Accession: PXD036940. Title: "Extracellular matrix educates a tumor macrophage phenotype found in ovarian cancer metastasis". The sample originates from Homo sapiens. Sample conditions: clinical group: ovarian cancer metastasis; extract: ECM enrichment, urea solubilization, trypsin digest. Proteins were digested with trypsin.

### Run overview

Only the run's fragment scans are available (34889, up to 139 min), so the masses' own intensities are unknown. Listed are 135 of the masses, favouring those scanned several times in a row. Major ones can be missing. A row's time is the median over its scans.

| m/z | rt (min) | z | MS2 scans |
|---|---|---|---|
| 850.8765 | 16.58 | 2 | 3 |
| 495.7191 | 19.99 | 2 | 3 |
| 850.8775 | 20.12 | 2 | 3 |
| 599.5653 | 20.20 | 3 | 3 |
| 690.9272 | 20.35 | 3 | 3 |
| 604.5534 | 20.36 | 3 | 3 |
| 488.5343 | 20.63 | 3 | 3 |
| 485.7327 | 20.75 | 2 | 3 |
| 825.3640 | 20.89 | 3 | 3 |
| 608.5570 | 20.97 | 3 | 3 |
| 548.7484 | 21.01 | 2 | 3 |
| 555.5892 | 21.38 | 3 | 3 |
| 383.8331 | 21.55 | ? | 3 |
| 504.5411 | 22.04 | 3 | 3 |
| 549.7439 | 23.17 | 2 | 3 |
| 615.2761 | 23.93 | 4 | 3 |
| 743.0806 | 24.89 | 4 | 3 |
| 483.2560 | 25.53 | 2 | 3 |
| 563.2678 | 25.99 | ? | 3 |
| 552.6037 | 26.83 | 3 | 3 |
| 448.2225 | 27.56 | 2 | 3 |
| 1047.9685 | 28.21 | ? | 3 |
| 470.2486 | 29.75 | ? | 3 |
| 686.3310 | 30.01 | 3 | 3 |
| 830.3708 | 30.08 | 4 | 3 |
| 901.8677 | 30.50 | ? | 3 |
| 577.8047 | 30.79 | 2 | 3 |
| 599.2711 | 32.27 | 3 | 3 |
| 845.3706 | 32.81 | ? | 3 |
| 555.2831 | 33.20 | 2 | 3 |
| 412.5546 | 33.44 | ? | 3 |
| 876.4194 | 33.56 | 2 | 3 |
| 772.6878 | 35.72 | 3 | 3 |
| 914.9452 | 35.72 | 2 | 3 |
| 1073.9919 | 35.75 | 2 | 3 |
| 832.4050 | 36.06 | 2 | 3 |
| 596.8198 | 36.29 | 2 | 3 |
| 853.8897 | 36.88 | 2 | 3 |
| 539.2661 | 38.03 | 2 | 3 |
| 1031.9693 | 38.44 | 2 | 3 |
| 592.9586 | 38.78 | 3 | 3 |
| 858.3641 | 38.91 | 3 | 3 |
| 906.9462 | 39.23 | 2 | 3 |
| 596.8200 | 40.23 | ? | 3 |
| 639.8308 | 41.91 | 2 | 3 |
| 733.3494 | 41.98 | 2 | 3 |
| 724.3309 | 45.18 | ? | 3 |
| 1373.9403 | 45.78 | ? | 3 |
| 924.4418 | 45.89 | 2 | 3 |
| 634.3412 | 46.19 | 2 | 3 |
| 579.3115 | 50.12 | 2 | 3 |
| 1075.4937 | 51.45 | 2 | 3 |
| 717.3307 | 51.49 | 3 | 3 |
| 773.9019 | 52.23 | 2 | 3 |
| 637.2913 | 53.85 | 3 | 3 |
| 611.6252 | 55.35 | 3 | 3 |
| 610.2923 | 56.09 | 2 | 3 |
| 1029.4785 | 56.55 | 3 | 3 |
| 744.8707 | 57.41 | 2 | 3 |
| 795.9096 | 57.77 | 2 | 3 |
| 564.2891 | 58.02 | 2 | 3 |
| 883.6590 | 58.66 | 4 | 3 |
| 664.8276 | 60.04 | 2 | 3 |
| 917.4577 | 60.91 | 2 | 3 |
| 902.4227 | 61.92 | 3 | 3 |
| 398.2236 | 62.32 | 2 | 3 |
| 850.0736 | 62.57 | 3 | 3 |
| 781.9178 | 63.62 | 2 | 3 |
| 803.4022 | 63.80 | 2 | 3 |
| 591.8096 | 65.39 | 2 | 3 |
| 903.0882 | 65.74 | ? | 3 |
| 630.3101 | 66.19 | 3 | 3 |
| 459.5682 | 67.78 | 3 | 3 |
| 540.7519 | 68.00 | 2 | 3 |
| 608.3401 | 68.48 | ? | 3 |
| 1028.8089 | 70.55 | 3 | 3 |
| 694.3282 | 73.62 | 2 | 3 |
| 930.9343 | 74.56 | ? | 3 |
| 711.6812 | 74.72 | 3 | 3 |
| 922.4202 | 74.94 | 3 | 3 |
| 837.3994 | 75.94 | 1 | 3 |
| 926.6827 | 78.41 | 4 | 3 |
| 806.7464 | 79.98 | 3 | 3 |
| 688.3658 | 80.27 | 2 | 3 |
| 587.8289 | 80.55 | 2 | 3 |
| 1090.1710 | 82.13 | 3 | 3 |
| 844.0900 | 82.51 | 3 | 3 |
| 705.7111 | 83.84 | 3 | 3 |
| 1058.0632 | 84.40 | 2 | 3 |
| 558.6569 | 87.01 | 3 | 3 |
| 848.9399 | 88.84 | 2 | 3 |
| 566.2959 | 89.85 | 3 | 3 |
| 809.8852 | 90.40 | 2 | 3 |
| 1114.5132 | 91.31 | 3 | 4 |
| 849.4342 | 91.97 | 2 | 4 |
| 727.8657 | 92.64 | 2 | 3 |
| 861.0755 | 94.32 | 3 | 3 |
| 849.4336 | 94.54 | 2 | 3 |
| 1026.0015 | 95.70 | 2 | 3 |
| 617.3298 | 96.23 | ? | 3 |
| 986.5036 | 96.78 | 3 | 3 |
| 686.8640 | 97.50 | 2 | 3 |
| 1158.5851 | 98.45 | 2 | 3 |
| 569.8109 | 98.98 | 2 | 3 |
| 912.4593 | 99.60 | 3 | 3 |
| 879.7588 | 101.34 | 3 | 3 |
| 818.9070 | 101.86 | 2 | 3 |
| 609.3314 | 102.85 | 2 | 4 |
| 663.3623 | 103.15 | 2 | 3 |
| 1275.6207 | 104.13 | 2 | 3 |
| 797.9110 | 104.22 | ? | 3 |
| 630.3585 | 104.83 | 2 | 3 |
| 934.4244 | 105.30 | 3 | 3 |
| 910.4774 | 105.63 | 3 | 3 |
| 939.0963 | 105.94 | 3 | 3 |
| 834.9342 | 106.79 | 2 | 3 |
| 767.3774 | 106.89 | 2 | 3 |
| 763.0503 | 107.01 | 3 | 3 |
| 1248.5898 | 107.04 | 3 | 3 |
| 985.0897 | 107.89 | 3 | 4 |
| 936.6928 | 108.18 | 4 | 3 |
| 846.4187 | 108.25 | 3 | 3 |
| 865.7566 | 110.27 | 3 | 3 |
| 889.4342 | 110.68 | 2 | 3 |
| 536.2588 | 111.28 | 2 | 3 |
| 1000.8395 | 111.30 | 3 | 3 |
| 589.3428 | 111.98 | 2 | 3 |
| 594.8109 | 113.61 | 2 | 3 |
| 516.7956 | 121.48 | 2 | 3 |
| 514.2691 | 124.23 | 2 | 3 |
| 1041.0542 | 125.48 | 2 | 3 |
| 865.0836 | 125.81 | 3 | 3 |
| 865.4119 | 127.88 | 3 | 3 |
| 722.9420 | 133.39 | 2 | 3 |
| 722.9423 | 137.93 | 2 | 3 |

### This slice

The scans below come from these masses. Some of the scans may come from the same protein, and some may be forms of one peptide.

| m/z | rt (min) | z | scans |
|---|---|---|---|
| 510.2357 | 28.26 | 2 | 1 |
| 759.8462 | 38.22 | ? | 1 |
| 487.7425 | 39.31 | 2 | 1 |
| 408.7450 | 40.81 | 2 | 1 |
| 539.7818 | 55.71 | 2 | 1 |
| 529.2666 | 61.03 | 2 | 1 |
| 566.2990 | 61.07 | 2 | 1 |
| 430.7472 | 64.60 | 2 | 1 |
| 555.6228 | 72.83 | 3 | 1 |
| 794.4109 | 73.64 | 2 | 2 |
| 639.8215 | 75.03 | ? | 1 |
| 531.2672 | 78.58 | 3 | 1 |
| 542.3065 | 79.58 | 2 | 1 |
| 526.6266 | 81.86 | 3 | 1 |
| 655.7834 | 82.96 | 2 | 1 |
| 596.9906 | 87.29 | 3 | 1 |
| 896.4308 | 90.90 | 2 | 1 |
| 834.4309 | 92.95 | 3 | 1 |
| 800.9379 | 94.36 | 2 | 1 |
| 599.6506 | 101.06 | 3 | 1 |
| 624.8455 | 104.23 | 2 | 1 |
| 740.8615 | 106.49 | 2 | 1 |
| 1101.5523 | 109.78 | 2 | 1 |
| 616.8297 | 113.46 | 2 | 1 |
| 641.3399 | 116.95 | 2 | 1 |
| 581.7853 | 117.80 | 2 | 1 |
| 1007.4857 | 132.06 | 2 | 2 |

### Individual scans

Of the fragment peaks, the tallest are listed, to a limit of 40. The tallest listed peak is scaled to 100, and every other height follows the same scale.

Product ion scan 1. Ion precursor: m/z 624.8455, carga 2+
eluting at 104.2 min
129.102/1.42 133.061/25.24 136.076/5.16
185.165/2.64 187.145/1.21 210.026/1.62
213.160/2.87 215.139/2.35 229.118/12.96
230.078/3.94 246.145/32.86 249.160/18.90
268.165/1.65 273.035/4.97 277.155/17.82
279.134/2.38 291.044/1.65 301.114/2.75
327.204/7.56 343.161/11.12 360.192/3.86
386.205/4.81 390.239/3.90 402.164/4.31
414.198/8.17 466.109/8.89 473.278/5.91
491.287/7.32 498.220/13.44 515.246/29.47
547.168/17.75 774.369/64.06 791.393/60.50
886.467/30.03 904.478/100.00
Assignments: b8 at 904.48, b7-NH3 at 774.37, b7 at 791.39, y2 at 246.15, b8-H2O at 886.47, y1 at 133.06, a2 at 249.16, b2 at 277.16, y2-NH3 at 229.12, int. DNL at 343.16, int. ADNL at 414.20, y3-H2O at 327.20, b4 at 491.29, b4-H2O at 473.28, imm. Y at 136.08, int. TADN at 402.16, int. DN at 230.08, b3 at 390.24, int. LV at 213.16, int. ADN at 301.11, int. LV-CO at 185.17, int. LT at 215.14, int. LT-CO at 187.15
Putative IDs:
- IYLTADNLVLN (prob. 99%)
Source protein: Prohibitin-2 (PHB2, Q99623)

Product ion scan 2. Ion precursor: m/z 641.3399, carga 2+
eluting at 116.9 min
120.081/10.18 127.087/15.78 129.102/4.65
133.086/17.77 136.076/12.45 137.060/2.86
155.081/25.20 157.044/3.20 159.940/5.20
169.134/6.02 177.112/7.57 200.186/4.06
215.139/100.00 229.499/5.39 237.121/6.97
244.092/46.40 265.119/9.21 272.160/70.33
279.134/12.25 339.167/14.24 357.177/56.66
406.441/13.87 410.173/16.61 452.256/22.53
Assignments: y2 at 215.14, y3 at 272.16, b3 at 357.18, b2 at 244.09, int. GP at 155.08, b4-H2O at 452.26, int. GP-CO at 127.09, b3-H2O at 339.17, imm. Y at 136.08, int. YT at 265.12, int. YT-CO at 237.12
Putative IDs:
- ENLIYTYIGPV (prob. 70%)
- other (prob. 30%)
Source protein: Unconventional myosin-Ic (MYO1C, O00159), if the peptide is right

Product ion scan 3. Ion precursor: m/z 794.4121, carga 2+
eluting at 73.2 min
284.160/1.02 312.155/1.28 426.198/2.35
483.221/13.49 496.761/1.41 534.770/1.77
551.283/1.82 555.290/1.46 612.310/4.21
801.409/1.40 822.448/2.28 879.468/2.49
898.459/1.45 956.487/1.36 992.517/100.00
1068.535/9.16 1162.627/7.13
Assignments: nothing assigned
Putative IDs: no reliable match

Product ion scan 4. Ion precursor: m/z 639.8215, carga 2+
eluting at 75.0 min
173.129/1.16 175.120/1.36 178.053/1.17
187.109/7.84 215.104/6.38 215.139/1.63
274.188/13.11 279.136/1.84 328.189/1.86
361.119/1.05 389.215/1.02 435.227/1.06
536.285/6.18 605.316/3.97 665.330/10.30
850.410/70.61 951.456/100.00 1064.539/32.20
Assignments: y8 at 951.46, y7 at 850.41, y9 at 1064.54, y2 at 274.19, y5 at 665.33, a2 at 187.11, b2 at 215.10, y4 at 536.29, b3 at 328.19, int. LT at 215.14, y1 at 175.12, y3 at 389.22
Putative IDs:
- DVLTGQEFDVR (prob. 99%)
Source protein: Glycerol-3-phosphate dehydrogenase, mitochondrial (GPD2, P43304)

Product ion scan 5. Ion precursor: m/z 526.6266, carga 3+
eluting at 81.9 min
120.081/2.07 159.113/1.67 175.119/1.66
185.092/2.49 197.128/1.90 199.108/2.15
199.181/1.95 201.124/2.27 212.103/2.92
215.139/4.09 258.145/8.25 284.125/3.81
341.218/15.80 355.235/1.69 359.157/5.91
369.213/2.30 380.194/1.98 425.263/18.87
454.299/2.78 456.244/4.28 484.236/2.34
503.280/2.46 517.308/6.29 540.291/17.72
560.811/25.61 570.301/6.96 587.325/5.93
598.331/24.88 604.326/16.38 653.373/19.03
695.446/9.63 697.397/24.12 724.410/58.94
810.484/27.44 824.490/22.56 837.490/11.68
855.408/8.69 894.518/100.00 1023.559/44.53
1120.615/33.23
Assignments: y8 at 894.52, y6 at 724.41, y9 at 1023.56, y10 at 1120.62, y10 2+ at 560.81, y5 at 653.37, y3 at 425.26, y4 at 540.29, y11 2+ at 604.33, y7 at 837.49, b3 at 258.15, int. PEG at 284.13, int. SP at 185.09, y9-H2O 2+ at 503.28, int. IS at 201.12, int. GLAI at 355.24, y1 at 175.12
Putative IDs:
- SGLISPEGLAIDHIR (prob. 99%)
Source protein: Nidogen-2 (NID2, Q14112)

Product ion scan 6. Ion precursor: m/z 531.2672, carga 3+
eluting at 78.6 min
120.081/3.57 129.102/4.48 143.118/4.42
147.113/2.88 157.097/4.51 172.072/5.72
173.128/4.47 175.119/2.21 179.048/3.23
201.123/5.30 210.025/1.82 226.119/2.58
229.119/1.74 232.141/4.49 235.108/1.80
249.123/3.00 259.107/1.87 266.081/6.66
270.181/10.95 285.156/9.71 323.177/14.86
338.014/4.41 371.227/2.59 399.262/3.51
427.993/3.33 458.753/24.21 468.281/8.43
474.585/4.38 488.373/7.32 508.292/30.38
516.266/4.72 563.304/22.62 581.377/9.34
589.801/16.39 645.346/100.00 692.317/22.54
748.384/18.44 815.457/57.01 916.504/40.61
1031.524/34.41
Assignments: y5 at 645.35, y7 at 815.46, y8 at 916.50, y9 at 1031.52, y4 at 508.29, y8 2+ at 458.75, y10 2+ at 589.80, y5 2+ at 323.18, b3 at 285.16, b2 at 172.07, y9 2+ at 516.27, y2 at 232.14, imm. F at 120.08, y1 at 175.12
Putative IDs:
- NGLEFDTGIHYIGR (prob. 99%)
Source protein: All-trans-retinol 13,14-reductase (RETSAT, Q6NUM9)

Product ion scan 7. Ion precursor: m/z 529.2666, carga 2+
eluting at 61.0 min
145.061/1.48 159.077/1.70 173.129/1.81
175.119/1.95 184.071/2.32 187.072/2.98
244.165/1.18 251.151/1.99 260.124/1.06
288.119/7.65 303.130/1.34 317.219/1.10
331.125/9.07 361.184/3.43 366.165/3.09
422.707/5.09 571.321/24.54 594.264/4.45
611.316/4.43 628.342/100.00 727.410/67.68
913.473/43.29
Assignments: y6 at 628.34, y7 at 727.41, y9 at 913.47, y5 at 571.32, b3 at 331.13, y6-NH3 at 611.32, y3 at 361.18, int. GE at 187.07, b2-H2O at 184.07, y1 at 175.12, int. GE-CO at 159.08, b1 at 145.06, a3 at 303.13
Putative IDs:
- [Carbamyl]-TGEVGPLGER (prob. 85%)
- other (prob. 15%)
Source protein: Collagen alpha-3(V) chain (COL5A3, P25940)

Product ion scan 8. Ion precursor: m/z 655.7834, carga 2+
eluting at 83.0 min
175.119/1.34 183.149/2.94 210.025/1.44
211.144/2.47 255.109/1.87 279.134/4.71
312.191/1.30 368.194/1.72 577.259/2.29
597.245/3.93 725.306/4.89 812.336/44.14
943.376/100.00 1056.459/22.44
Assignments: y7 at 943.38, y6 at 812.34, y8 at 1056.46, y5 at 725.31, y4 at 597.25, int. PI-CO at 183.15, int. PI at 211.14, y9 2+ at 577.26, b2 at 255.11, b3 at 368.19, y1 at 175.12
Putative IDs:
- [Carbamyl]-NPIMSQC[Carbamidomethyl]FDR (prob. 85%)
- other (prob. 15%)
Source protein: Unconventional myosin-Ic (MYO1C, O00159)

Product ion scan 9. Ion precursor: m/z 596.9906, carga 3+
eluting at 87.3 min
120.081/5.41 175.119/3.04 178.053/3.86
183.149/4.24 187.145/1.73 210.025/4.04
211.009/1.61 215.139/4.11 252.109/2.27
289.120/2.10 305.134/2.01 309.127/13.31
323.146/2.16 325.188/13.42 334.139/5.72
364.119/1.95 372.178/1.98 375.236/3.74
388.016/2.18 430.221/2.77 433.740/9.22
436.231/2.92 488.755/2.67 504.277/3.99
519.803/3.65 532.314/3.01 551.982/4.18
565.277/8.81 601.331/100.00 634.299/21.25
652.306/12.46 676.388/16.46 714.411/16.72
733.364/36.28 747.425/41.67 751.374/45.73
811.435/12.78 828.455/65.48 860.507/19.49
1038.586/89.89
Assignments: y5 at 601.33, y9 at 1038.59, y7 at 828.46, b7 at 751.37, b7-H2O at 733.36, b6-H2O at 634.30, y6 at 714.41, int. PLN at 325.19, y7-NH3 at 811.44, b6 at 652.31, b5 at 565.28, y4 at 504.28, y3 at 375.24, y9 2+ at 519.80, y1 at 175.12, b4 at 436.23, b2 at 252.11, b3 at 323.15, b3-H2O at 305.13
Putative IDs:
- HNALESVPLNLPESLR (prob. 99%)
Source protein: Mimecan (OGN, P20774)

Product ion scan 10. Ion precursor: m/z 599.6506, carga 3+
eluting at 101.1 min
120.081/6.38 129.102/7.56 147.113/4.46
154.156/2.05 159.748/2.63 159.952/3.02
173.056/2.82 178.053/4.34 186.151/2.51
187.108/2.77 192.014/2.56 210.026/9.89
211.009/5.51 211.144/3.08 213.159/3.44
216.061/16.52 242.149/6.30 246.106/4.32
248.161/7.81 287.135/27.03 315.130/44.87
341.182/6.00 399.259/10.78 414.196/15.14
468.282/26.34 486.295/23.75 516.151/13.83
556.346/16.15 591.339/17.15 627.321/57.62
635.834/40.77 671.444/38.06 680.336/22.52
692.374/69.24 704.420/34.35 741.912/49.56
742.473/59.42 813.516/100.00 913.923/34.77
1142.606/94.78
Assignments: y10 at 1142.61, y12 2+ at 692.37, y11-NH3 2+ at 627.32, y13 2+ at 741.91, b3 at 315.13, y11 2+ at 635.83, y6 at 704.42, a3 at 287.14, y5 at 591.34, b2 at 216.06, b4 at 414.20, y2 at 248.16, y1-H2O at 129.10, int. LQ at 242.15, y1 at 147.11, int. VL at 213.16
Putative IDs:
- [Carbamyl]-GDVVLQSDHVIETLTK (prob. 85%)
- other (prob. 15%)
Source protein: Unconventional myosin-Ic (MYO1C, O00159)

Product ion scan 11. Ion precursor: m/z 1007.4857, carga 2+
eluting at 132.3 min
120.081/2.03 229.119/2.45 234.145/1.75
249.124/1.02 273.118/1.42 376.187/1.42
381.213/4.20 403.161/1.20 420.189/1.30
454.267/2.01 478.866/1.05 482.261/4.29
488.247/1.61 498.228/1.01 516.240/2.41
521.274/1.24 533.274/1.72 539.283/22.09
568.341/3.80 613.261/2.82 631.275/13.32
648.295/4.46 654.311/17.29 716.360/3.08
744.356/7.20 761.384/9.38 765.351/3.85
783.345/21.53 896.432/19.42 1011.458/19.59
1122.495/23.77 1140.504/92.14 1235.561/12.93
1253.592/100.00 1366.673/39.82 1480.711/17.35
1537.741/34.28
Assignments: y11 at 1253.59, y10 at 1140.50, y12 at 1366.67, y14 at 1537.74, y10-H2O at 1122.50, y5 at 539.28, y7 at 783.35, y9 at 1011.46, y8 at 896.43, y13 at 1480.71, y6 at 654.31, b6-NH3 at 631.28, b7 at 761.38, b7-NH3 at 744.36, b6 at 648.30, y4 at 482.26, y3 at 381.21, y7-H2O at 765.35, b2 at 229.12, b5-H2O at 516.24, imm. F at 120.08, y2 at 234.15, b3 at 376.19, int. TGN at 273.12, int. FTGN at 420.19, y5-H2O at 521.27, int. FT at 249.12
Putative IDs:
- LDFTGNLIEDIEDGTFSK (prob. 99%)
Source protein: Mimecan (OGN, P20774)

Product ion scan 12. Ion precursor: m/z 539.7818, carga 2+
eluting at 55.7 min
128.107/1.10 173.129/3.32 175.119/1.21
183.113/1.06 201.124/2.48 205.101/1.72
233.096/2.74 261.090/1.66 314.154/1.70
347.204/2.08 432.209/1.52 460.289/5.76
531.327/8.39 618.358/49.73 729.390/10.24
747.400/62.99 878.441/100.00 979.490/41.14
Assignments: y8 at 878.44, y7 at 747.40, y6 at 618.36, y9 at 979.49, y7-H2O at 729.39, y5 at 531.33, y4 at 460.29, a2 at 173.13, int. TM at 233.10, b2 at 201.12, y3 at 347.20, int. TM-CO at 205.10, b3-H2O at 314.15, int. ME at 261.09, y1 at 175.12, b2-H2O at 183.11
Putative IDs:
- VTMESALTAR (prob. 99%)
Source protein: Unconventional myosin-Ic (MYO1C, O00159)

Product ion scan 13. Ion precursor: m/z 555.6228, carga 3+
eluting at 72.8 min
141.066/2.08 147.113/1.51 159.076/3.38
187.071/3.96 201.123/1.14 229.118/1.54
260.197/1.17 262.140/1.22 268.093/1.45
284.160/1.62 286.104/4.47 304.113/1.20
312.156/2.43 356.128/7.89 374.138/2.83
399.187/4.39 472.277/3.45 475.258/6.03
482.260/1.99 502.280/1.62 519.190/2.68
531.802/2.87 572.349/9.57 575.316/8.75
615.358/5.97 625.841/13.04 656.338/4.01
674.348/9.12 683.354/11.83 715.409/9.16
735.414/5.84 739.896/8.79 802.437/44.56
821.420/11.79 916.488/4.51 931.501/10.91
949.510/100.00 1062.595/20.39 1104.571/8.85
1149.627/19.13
Assignments: y8 at 949.51, y7 at 802.44, y9 at 1062.60, y10 at 1149.63, y11 2+ at 625.84, y12 2+ at 683.35, y8-H2O at 931.50, y6 at 715.41, y12-H2O 2+ at 674.35, y13 2+ at 739.90, y10 2+ at 575.32, y8 2+ at 475.26, int. N[Deamidated]TS-H2O at 286.10, b2 at 187.07, y4 at 472.28, a2 at 159.08, y9 2+ at 531.80, int. LN[Deamidated] at 229.12, y1 at 147.11, y2 at 262.14, int. N[Deamidated]TS at 304.11, int. SI at 201.12
Putative IDs:
- GELN[Deamidated]TSIFSSRPIDK (prob. 90%)
Source protein: Prenylcysteine oxidase 1 (PCYOX1, Q9UHG3)

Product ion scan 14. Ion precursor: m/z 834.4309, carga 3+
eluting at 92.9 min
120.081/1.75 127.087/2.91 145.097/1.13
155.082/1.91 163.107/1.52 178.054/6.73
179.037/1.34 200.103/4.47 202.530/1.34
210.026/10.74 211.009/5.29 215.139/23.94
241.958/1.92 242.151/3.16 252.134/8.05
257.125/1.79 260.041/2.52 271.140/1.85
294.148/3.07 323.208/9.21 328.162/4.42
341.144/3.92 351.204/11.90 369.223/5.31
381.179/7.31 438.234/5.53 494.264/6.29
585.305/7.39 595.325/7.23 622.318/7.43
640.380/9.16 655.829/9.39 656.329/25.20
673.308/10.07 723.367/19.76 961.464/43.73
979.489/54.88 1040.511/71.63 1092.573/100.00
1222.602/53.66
Assignments: y9 at 1092.57, b10 at 1040.51, y8 at 979.49, b12-NH3 at 1222.60, y8-H2O at 961.46, y6 at 723.37, b4 at 351.20, a4 at 323.21, b3 at 252.13, y5 at 622.32, b6 at 585.31, y3 at 381.18, y4 at 494.26, b5 at 438.23, int. QA at 200.10, int. QQA at 328.16, int. LQ at 242.15, y2 at 294.15, a2 at 127.09, b2 at 155.08, int. AQA at 271.14, int. QQ at 257.13, imm. F at 120.08
Putative IDs:
- GPPVSFQQAQAQAVLQQTQLSM[Oxidation]K (prob. 99%)
Source protein: Collagen alpha-3(V) chain (COL5A3, P25940)

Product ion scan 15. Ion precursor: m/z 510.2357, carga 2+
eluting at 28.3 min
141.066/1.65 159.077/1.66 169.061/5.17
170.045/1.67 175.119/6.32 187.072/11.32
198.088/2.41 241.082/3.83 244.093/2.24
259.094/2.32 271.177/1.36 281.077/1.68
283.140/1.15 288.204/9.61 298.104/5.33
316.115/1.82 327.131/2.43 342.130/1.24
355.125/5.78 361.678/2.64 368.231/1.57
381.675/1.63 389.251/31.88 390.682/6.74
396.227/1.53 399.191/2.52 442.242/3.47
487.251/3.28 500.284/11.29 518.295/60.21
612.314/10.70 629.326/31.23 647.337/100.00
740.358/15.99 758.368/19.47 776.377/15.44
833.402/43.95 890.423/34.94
Assignments: y5 at 647.34, y4 at 518.30, y7 at 833.40, y8 at 890.42, y3 at 389.25, y5-H2O at 629.33, y6-H2O at 758.37, y6 at 776.38, b2 at 187.07, y4-H2O at 500.28, y2 at 288.20, y1 at 175.12, b4-H2O at 355.13, int. GEE-H2O at 298.10, b2-H2O at 169.06, int. EE-H2O at 241.08, int. EE at 259.09, b3 at 244.09, int. GEE at 316.12, a2 at 159.08, y2-NH3 at 271.18
Putative IDs:
- EGGEEETLR (prob. 99%)
Source protein: Unconventional myosin-Ic (MYO1C, O00159)

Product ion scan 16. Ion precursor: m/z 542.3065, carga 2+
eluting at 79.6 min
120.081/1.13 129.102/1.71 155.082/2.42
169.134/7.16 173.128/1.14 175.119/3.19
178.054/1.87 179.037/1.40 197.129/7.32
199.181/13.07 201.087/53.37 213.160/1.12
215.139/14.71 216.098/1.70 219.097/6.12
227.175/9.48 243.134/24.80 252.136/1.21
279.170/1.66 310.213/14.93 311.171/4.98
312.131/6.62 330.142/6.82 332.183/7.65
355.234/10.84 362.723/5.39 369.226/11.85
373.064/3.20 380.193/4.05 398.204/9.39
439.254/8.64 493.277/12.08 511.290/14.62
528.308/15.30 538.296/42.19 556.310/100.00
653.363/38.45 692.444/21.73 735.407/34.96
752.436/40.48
Assignments: b5 at 556.31, y2-H2O at 201.09, b5-H2O at 538.30, b7 at 752.44, b6 at 653.36, b7-NH3 at 735.41, int. LE at 243.13, y5 at 528.31, int. PVL at 310.21, int. LE-CO at 215.14, a2 at 199.18, b3 at 355.23, b2 at 227.18, int. SNPV at 398.20, int. PVLE at 439.25, y3 at 332.18, int. PV at 197.13, int. PV-CO at 169.13, int. QSN at 330.14, int. QSN-H2O at 312.13, y2 at 219.10, int. NPV at 311.17, int. QS at 216.10, int. VL at 213.16
Putative IDs:
- LLQSNPVLEA (prob. 99%)
Source protein: Unconventional myosin-Ic (MYO1C, O00159) (or a close relative)

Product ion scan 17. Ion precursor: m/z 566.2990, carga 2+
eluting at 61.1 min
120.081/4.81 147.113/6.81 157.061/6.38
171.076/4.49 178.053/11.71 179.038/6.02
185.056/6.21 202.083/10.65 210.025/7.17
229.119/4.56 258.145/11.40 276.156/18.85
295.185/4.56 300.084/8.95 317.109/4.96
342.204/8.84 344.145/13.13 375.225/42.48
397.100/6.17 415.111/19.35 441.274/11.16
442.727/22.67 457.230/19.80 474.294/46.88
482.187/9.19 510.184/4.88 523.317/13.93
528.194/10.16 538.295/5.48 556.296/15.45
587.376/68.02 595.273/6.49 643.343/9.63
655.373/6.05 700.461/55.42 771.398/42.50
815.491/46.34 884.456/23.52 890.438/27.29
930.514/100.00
Assignments: y8 at 930.51, y5 at 587.38, y6 at 700.46, y4 at 474.29, y7 at 815.49, y3 at 375.23, int. DDLL at 457.23, b4-NH3 at 415.11, y2 at 276.16, int. DDL at 344.15, y2-H2O at 258.15, int. DLLV at 441.27, b2 at 202.08, b5-NH3 at 528.19, b3-NH3 at 300.08, int. DLL at 342.20, y1 at 147.11, b2-NH3 at 185.06, b3 at 317.11, int. DL at 229.12
Putative IDs:
- SNDDLLVVEK (prob. 99%)
Source protein: Myoferlin (MYOF, Q9NZM1)

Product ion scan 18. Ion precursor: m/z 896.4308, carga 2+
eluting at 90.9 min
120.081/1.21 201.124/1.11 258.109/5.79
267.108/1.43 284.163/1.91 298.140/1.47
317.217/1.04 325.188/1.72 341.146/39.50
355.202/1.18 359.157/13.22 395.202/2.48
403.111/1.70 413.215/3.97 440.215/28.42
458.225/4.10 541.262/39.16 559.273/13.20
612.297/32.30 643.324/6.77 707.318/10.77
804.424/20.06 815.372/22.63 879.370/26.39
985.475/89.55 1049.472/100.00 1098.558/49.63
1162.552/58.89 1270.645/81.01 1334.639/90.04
Assignments: y9 at 1049.47, y12 at 1334.64, y9-CH4SO at 985.48, y12-CH4SO at 1270.65, y10 at 1162.55, y10-CH4SO at 1098.56, b3-H2O at 341.15, b5-H2O at 541.26, b6-H2O at 612.30, b4-H2O at 440.22, y7 at 879.37, y7-CH4SO at 815.37, b3 at 359.16, b5 at 559.27, y5 at 707.32, y5-CH4SO at 643.32, b2 at 258.11, b4 at 458.23, y3 at 413.22, y3-H2O at 395.20, int. HE at 267.11, imm. F at 120.08, int. VT at 201.12
Putative IDs:
- [Carbamyl]-DVTVTAIGIGDM[Oxidation]FHEK (prob. 85%)
- other (prob. 15%)
Source protein: Collagen alpha-2(VI) chain (COL6A2, P12110)

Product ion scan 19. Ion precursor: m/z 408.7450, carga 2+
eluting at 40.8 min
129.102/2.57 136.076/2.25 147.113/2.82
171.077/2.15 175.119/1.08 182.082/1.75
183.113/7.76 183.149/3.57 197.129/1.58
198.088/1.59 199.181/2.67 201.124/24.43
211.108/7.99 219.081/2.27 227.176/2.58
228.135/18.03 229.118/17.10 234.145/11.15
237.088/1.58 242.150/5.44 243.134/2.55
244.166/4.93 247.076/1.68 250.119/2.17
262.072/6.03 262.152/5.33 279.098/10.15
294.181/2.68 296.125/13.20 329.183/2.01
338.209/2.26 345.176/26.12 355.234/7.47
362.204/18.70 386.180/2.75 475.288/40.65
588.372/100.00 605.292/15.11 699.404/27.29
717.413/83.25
Assignments: y5 at 588.37, y6 at 717.41, y4 at 475.29, y6-H2O at 699.40, y3-NH3 at 345.18, a2 at 201.12, y3 at 362.20, b2 at 229.12, y2 at 234.15, b2-H2O at 211.11, int. ILQ at 355.23, int. LQ at 242.15, y1 at 147.11, int. IL-CO at 199.18, int. IL at 227.18, y1-H2O at 129.10, int. EI at 243.13, int. LQS at 329.18
Putative IDs:
- VEILQSK (prob. 99%)
Source protein: Unconventional myosin-Ic (MYO1C, O00159)

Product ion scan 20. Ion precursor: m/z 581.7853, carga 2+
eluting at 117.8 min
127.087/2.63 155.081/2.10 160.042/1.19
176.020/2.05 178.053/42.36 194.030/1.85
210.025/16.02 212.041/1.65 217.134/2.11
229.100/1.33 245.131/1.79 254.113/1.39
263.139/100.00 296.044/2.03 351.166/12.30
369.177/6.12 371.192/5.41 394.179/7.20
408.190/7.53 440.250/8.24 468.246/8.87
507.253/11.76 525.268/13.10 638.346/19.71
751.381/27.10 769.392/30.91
Assignments: y2 at 263.14, b8 at 769.39, b8-H2O at 751.38, b7 at 638.35, b6 at 525.27, b6-H2O at 507.25, int. PP[Oxidation]GTV at 468.25, b5-H2O at 408.19, y3 at 394.18, int. PP[Oxidation]GT at 369.18, int. P[Oxidation]GTV at 371.19, a2 at 127.09, b2 at 155.08, int. IM at 245.13, int. MP at 229.10
Putative IDs:
- GPP[Oxidation]GTVIMMPF (prob. 60%)
- other (prob. 40%)
Source protein: Collagen alpha-3(V) chain (COL5A3, P25940), if the peptide is right

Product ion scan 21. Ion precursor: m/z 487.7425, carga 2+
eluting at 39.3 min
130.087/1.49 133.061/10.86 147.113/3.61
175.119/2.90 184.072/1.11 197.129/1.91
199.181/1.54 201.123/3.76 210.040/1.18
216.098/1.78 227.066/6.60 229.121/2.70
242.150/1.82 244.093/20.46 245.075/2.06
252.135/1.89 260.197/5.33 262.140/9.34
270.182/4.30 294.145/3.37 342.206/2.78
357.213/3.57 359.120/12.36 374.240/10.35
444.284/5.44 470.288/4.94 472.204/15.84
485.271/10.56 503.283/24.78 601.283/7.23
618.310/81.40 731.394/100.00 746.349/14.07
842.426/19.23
Assignments: y6 at 731.39, y5 at 618.31, y4 at 503.28, b2 at 244.09, y7-NH3 at 842.43, b4 at 472.20, int. DEN at 359.12, y4-H2O at 485.27, y3 at 374.24, y5-NH3 at 601.28, b2-NH3 at 227.07, y2 at 260.20, y1 at 147.11, y3-NH3 at 357.21, int. DE at 245.08, int. QI at 242.15, a2 at 216.10, y1-NH3 at 130.09
Putative IDs:
- DQIDENLK (prob. 99%)
Source protein: Erlin-2 (ERLIN2, O94905) (or a close relative)

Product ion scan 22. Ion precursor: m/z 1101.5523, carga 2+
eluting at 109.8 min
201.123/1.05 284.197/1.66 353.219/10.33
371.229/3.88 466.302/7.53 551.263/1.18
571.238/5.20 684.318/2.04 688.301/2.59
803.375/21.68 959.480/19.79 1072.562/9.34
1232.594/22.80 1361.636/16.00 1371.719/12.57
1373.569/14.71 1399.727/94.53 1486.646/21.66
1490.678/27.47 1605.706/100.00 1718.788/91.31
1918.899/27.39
Assignments: y14 at 1605.71, b12 at 1399.73, y15 at 1718.79, y13 at 1490.68, y17 at 1918.90, y11 at 1232.59, y8 at 803.38, y9 at 959.48, y12 at 1361.64, b4-H2O at 353.22, y10 at 1072.56, b5-H2O at 466.30, int. PGEATD at 571.24, b4 at 371.23, b3 at 284.20, int. IS at 201.12
Putative IDs:
- GIISILDEEC[Carbamidomethyl]LRPGEATDLT (prob. 99%)
Source protein: Unconventional myosin-Ic (MYO1C, O00159)

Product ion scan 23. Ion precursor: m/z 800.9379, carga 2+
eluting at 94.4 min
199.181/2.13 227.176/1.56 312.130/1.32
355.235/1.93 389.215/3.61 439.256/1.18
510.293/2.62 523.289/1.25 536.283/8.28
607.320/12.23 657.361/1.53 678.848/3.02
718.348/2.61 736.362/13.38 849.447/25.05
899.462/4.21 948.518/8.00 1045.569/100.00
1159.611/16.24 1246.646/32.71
Compared with scan 16, this peptide measures about 517.26 Da heavier. The peaks in common include that scan's b2 and b3. Shifted by that mass: scan 16's y2 to 736.36 (y7 here), y3 to 849.45 (y8 here), y5 to 1045.57 (y10 here).
Assignments: y10 at 1045.57, y12 at 1246.65, y8 at 849.45, y11 at 1159.61, y7 at 736.36, y6 at 607.32, y5 at 536.28, y9 at 948.52, y4 at 389.22, y13-H2O 2+ at 678.85, int. PVLEA at 510.29, y7-H2O at 718.35, a2 at 199.18, b3 at 355.24, b2 at 227.18, int. PVLEAF at 657.36, y10 2+ at 523.29, int. PVLE at 439.26
Putative IDs:
- LLQSNPVLEAFGNAK (prob. 99%)
Source protein: Unconventional myosin-Ic (MYO1C, O00159) (or a close relative)

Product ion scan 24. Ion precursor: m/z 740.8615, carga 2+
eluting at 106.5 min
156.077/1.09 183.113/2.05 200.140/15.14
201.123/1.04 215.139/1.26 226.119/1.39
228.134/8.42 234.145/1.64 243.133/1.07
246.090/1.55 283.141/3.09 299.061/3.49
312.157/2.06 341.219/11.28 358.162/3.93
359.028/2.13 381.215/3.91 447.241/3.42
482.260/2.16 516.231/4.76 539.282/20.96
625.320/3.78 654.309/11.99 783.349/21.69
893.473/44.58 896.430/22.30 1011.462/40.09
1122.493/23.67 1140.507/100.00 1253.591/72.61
Relative to scan 11, this peptide measures about 533.25 Da lighter. Recurring here: scan 11's y4, y5, y6, y7, y8, y9, y10 and y11. Shifted by that mass: scan 11's b7 to 228.13 (b2 here).
Assignments: y10 at 1140.51, y11 at 1253.59, y9 at 1011.46, y10-H2O at 1122.49, y8 at 896.43, y7 at 783.35, y5 at 539.28, a2 at 200.14, y6 at 654.31, b3 at 341.22, b2 at 228.13, int. IED at 358.16, y3 at 381.22, y4 at 482.26, y2 at 234.15, int. IE-CO at 215.14, int. IE at 243.13
Putative IDs:
- NLIEDIEDGTFSK (prob. 99%)
Source protein: Mimecan (OGN, P20774)

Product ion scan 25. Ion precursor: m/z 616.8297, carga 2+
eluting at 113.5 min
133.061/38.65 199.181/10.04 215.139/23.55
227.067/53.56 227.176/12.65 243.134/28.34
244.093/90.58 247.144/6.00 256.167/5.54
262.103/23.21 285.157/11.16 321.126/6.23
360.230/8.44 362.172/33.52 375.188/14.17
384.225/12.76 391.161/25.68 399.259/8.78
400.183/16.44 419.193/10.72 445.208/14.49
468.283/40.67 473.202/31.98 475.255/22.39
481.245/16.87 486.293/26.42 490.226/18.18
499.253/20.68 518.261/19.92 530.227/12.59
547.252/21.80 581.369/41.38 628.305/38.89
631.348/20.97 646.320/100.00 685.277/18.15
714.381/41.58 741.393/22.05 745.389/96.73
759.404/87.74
Assignments: b6 at 646.32, b7 at 745.39, y2-H2O at 244.09, b6-H2O at 628.31, y1 at 133.06, int. DFV at 362.17, int. QDF at 391.16, y2 at 262.10, int. DFVL at 475.26, b5 at 499.25, b5-H2O at 481.25, int. GVQD at 400.18, y3 at 375.19, b4 at 384.23, int. GVQ at 285.16, int. FVL at 360.23, b3 at 256.17
Putative IDs:
- VGVQDFVLLEN (prob. 99%)
Source protein: Unconventional myosin-Ic (MYO1C, O00159)

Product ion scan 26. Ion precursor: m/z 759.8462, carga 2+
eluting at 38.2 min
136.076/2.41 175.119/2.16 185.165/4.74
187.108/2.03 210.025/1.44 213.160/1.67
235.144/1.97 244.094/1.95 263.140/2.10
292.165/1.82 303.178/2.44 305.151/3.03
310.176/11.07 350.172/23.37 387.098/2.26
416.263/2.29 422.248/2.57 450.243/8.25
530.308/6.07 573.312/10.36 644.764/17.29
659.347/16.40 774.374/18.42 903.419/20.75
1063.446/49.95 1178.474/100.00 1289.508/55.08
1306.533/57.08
Assignments: y9 at 1178.47, y10 at 1306.53, y10-NH3 at 1289.51, y8 at 1063.45, y7 at 903.42, y6 at 774.37, y10-H2O 2+ at 644.76, y5 at 659.35, y4 at 530.31, a2 at 185.17, y2 at 303.18, y3 at 416.26, y1 at 175.12, int. QD at 244.09, b2 at 213.16
Putative IDs:
- VIQDC[Carbamidomethyl]EDENIQR (prob. 99%)
Source protein: Integrin alpha-1 (ITGA1, P56199)

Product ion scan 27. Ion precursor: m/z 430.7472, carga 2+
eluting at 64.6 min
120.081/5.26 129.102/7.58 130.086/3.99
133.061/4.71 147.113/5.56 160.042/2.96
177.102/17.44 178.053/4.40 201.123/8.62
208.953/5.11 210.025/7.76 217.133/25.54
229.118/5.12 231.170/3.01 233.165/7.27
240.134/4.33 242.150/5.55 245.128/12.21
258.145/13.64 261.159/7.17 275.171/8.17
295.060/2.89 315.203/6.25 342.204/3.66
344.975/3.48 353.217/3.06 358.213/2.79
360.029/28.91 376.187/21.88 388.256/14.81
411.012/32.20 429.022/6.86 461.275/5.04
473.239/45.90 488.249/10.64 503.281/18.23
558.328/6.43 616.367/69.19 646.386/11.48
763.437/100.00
Assignments: y6 at 763.44, y5 at 616.37, b4 at 473.24, a2 at 217.13, int. FLD at 376.19, y4 at 503.28, y3 at 388.26, y2-NH3 at 258.15, b2 at 245.13, int. LD-CO at 201.12, y2 at 275.17, y1-H2O at 129.10, int. FL-CO at 233.17, int. FL at 261.16, y1 at 147.11, int. IQ at 242.15, imm. F at 120.08, int. LD at 229.12, y1-NH3 at 130.09, int. LDI at 342.20, b3 at 358.21
Putative IDs:
- PFLDIQK (prob. 99%)
Source protein: NADH dehydrogenase [ubiquinone] iron-sulfur protein 5 (NDUFS5, O43920)

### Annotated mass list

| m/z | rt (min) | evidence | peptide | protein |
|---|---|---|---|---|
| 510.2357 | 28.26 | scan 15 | EGGEEETLR | MYO1C |
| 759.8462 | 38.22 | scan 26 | VIQDC[Carbamidomethyl]EDENIQR | ITGA1 |
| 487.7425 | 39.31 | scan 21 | DQIDENLK | ERLIN2 (or a close relative) |
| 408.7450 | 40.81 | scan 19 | VEILQSK | MYO1C |
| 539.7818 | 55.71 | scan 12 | VTMESALTAR | MYO1C |
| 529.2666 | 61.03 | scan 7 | [Carbamyl]-TGEVGPLGER | COL5A3 |
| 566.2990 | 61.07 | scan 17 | SNDDLLVVEK | MYOF |
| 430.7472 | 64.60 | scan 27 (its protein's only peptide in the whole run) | PFLDIQK | NDUFS5 (rests on one peptide) |
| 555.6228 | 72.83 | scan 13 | GELN[Deamidated]TSIFSSRPIDK | PCYOX1 |
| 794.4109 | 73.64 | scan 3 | no label | - |
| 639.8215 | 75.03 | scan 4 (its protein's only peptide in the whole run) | DVLTGQEFDVR | GPD2 (rests on one peptide) |
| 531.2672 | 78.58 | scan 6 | NGLEFDTGIHYIGR | RETSAT |
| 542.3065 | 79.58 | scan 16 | LLQSNPVLEA | MYO1C (or a close relative) |
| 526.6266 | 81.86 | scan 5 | SGLISPEGLAIDHIR | NID2 |
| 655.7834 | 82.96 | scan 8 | [Carbamyl]-NPIMSQC[Carbamidomethyl]FDR | MYO1C |
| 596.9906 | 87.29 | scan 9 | HNALESVPLNLPESLR | OGN |
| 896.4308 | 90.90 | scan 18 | [Carbamyl]-DVTVTAIGIGDM[Oxidation]FHEK | COL6A2 |
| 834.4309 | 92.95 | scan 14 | GPPVSFQQAQAQAVLQQTQLSM[Oxidation]K | COL5A3 |
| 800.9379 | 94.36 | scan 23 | LLQSNPVLEAFGNAK | MYO1C (or a close relative) |
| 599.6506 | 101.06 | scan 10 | [Carbamyl]-GDVVLQSDHVIETLTK | MYO1C |
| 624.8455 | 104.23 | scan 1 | IYLTADNLVLN | PHB2 |
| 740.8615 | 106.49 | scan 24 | NLIEDIEDGTFSK | OGN |
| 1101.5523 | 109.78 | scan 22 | GIISILDEEC[Carbamidomethyl]LRPGEATDLT | MYO1C |
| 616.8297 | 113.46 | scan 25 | VGVQDFVLLEN | MYO1C |
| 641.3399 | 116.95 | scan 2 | ENLIYTYIGPV (uncertain) | MYO1C, if the peptide is right |
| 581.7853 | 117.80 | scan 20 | GPP[Oxidation]GTVIMMPF (uncertain) | COL5A3, if the peptide is right |
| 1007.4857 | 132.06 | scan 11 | LDFTGNLIEDIEDGTFSK | OGN |

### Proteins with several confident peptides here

- Scans 7 and 14: 2 peptides of Collagen alpha-3(V) chain (COL5A3, P25940). These scans cover residues 456-478 and 925-934 of its 1745 residues. Scan 20 may belong here too.
- Scans 8, 10, 12, 15, 16, 19, 22, 23 and 25: 9 peptides of Unconventional myosin-Ic (MYO1C, O00159). These scans cover residues 34-43, 46-56, 174-188, 245-253, 489-508, 579-588, 612-618 and 990-1005 of its 1063 residues. 2 of the peptides could also come from a close relative. Scan 2 may belong here too.
- Scans 9, 11 and 24: 3 peptides of Mimecan (OGN, P20774). These scans cover residues 148-165 and 222-237 of its 298 residues.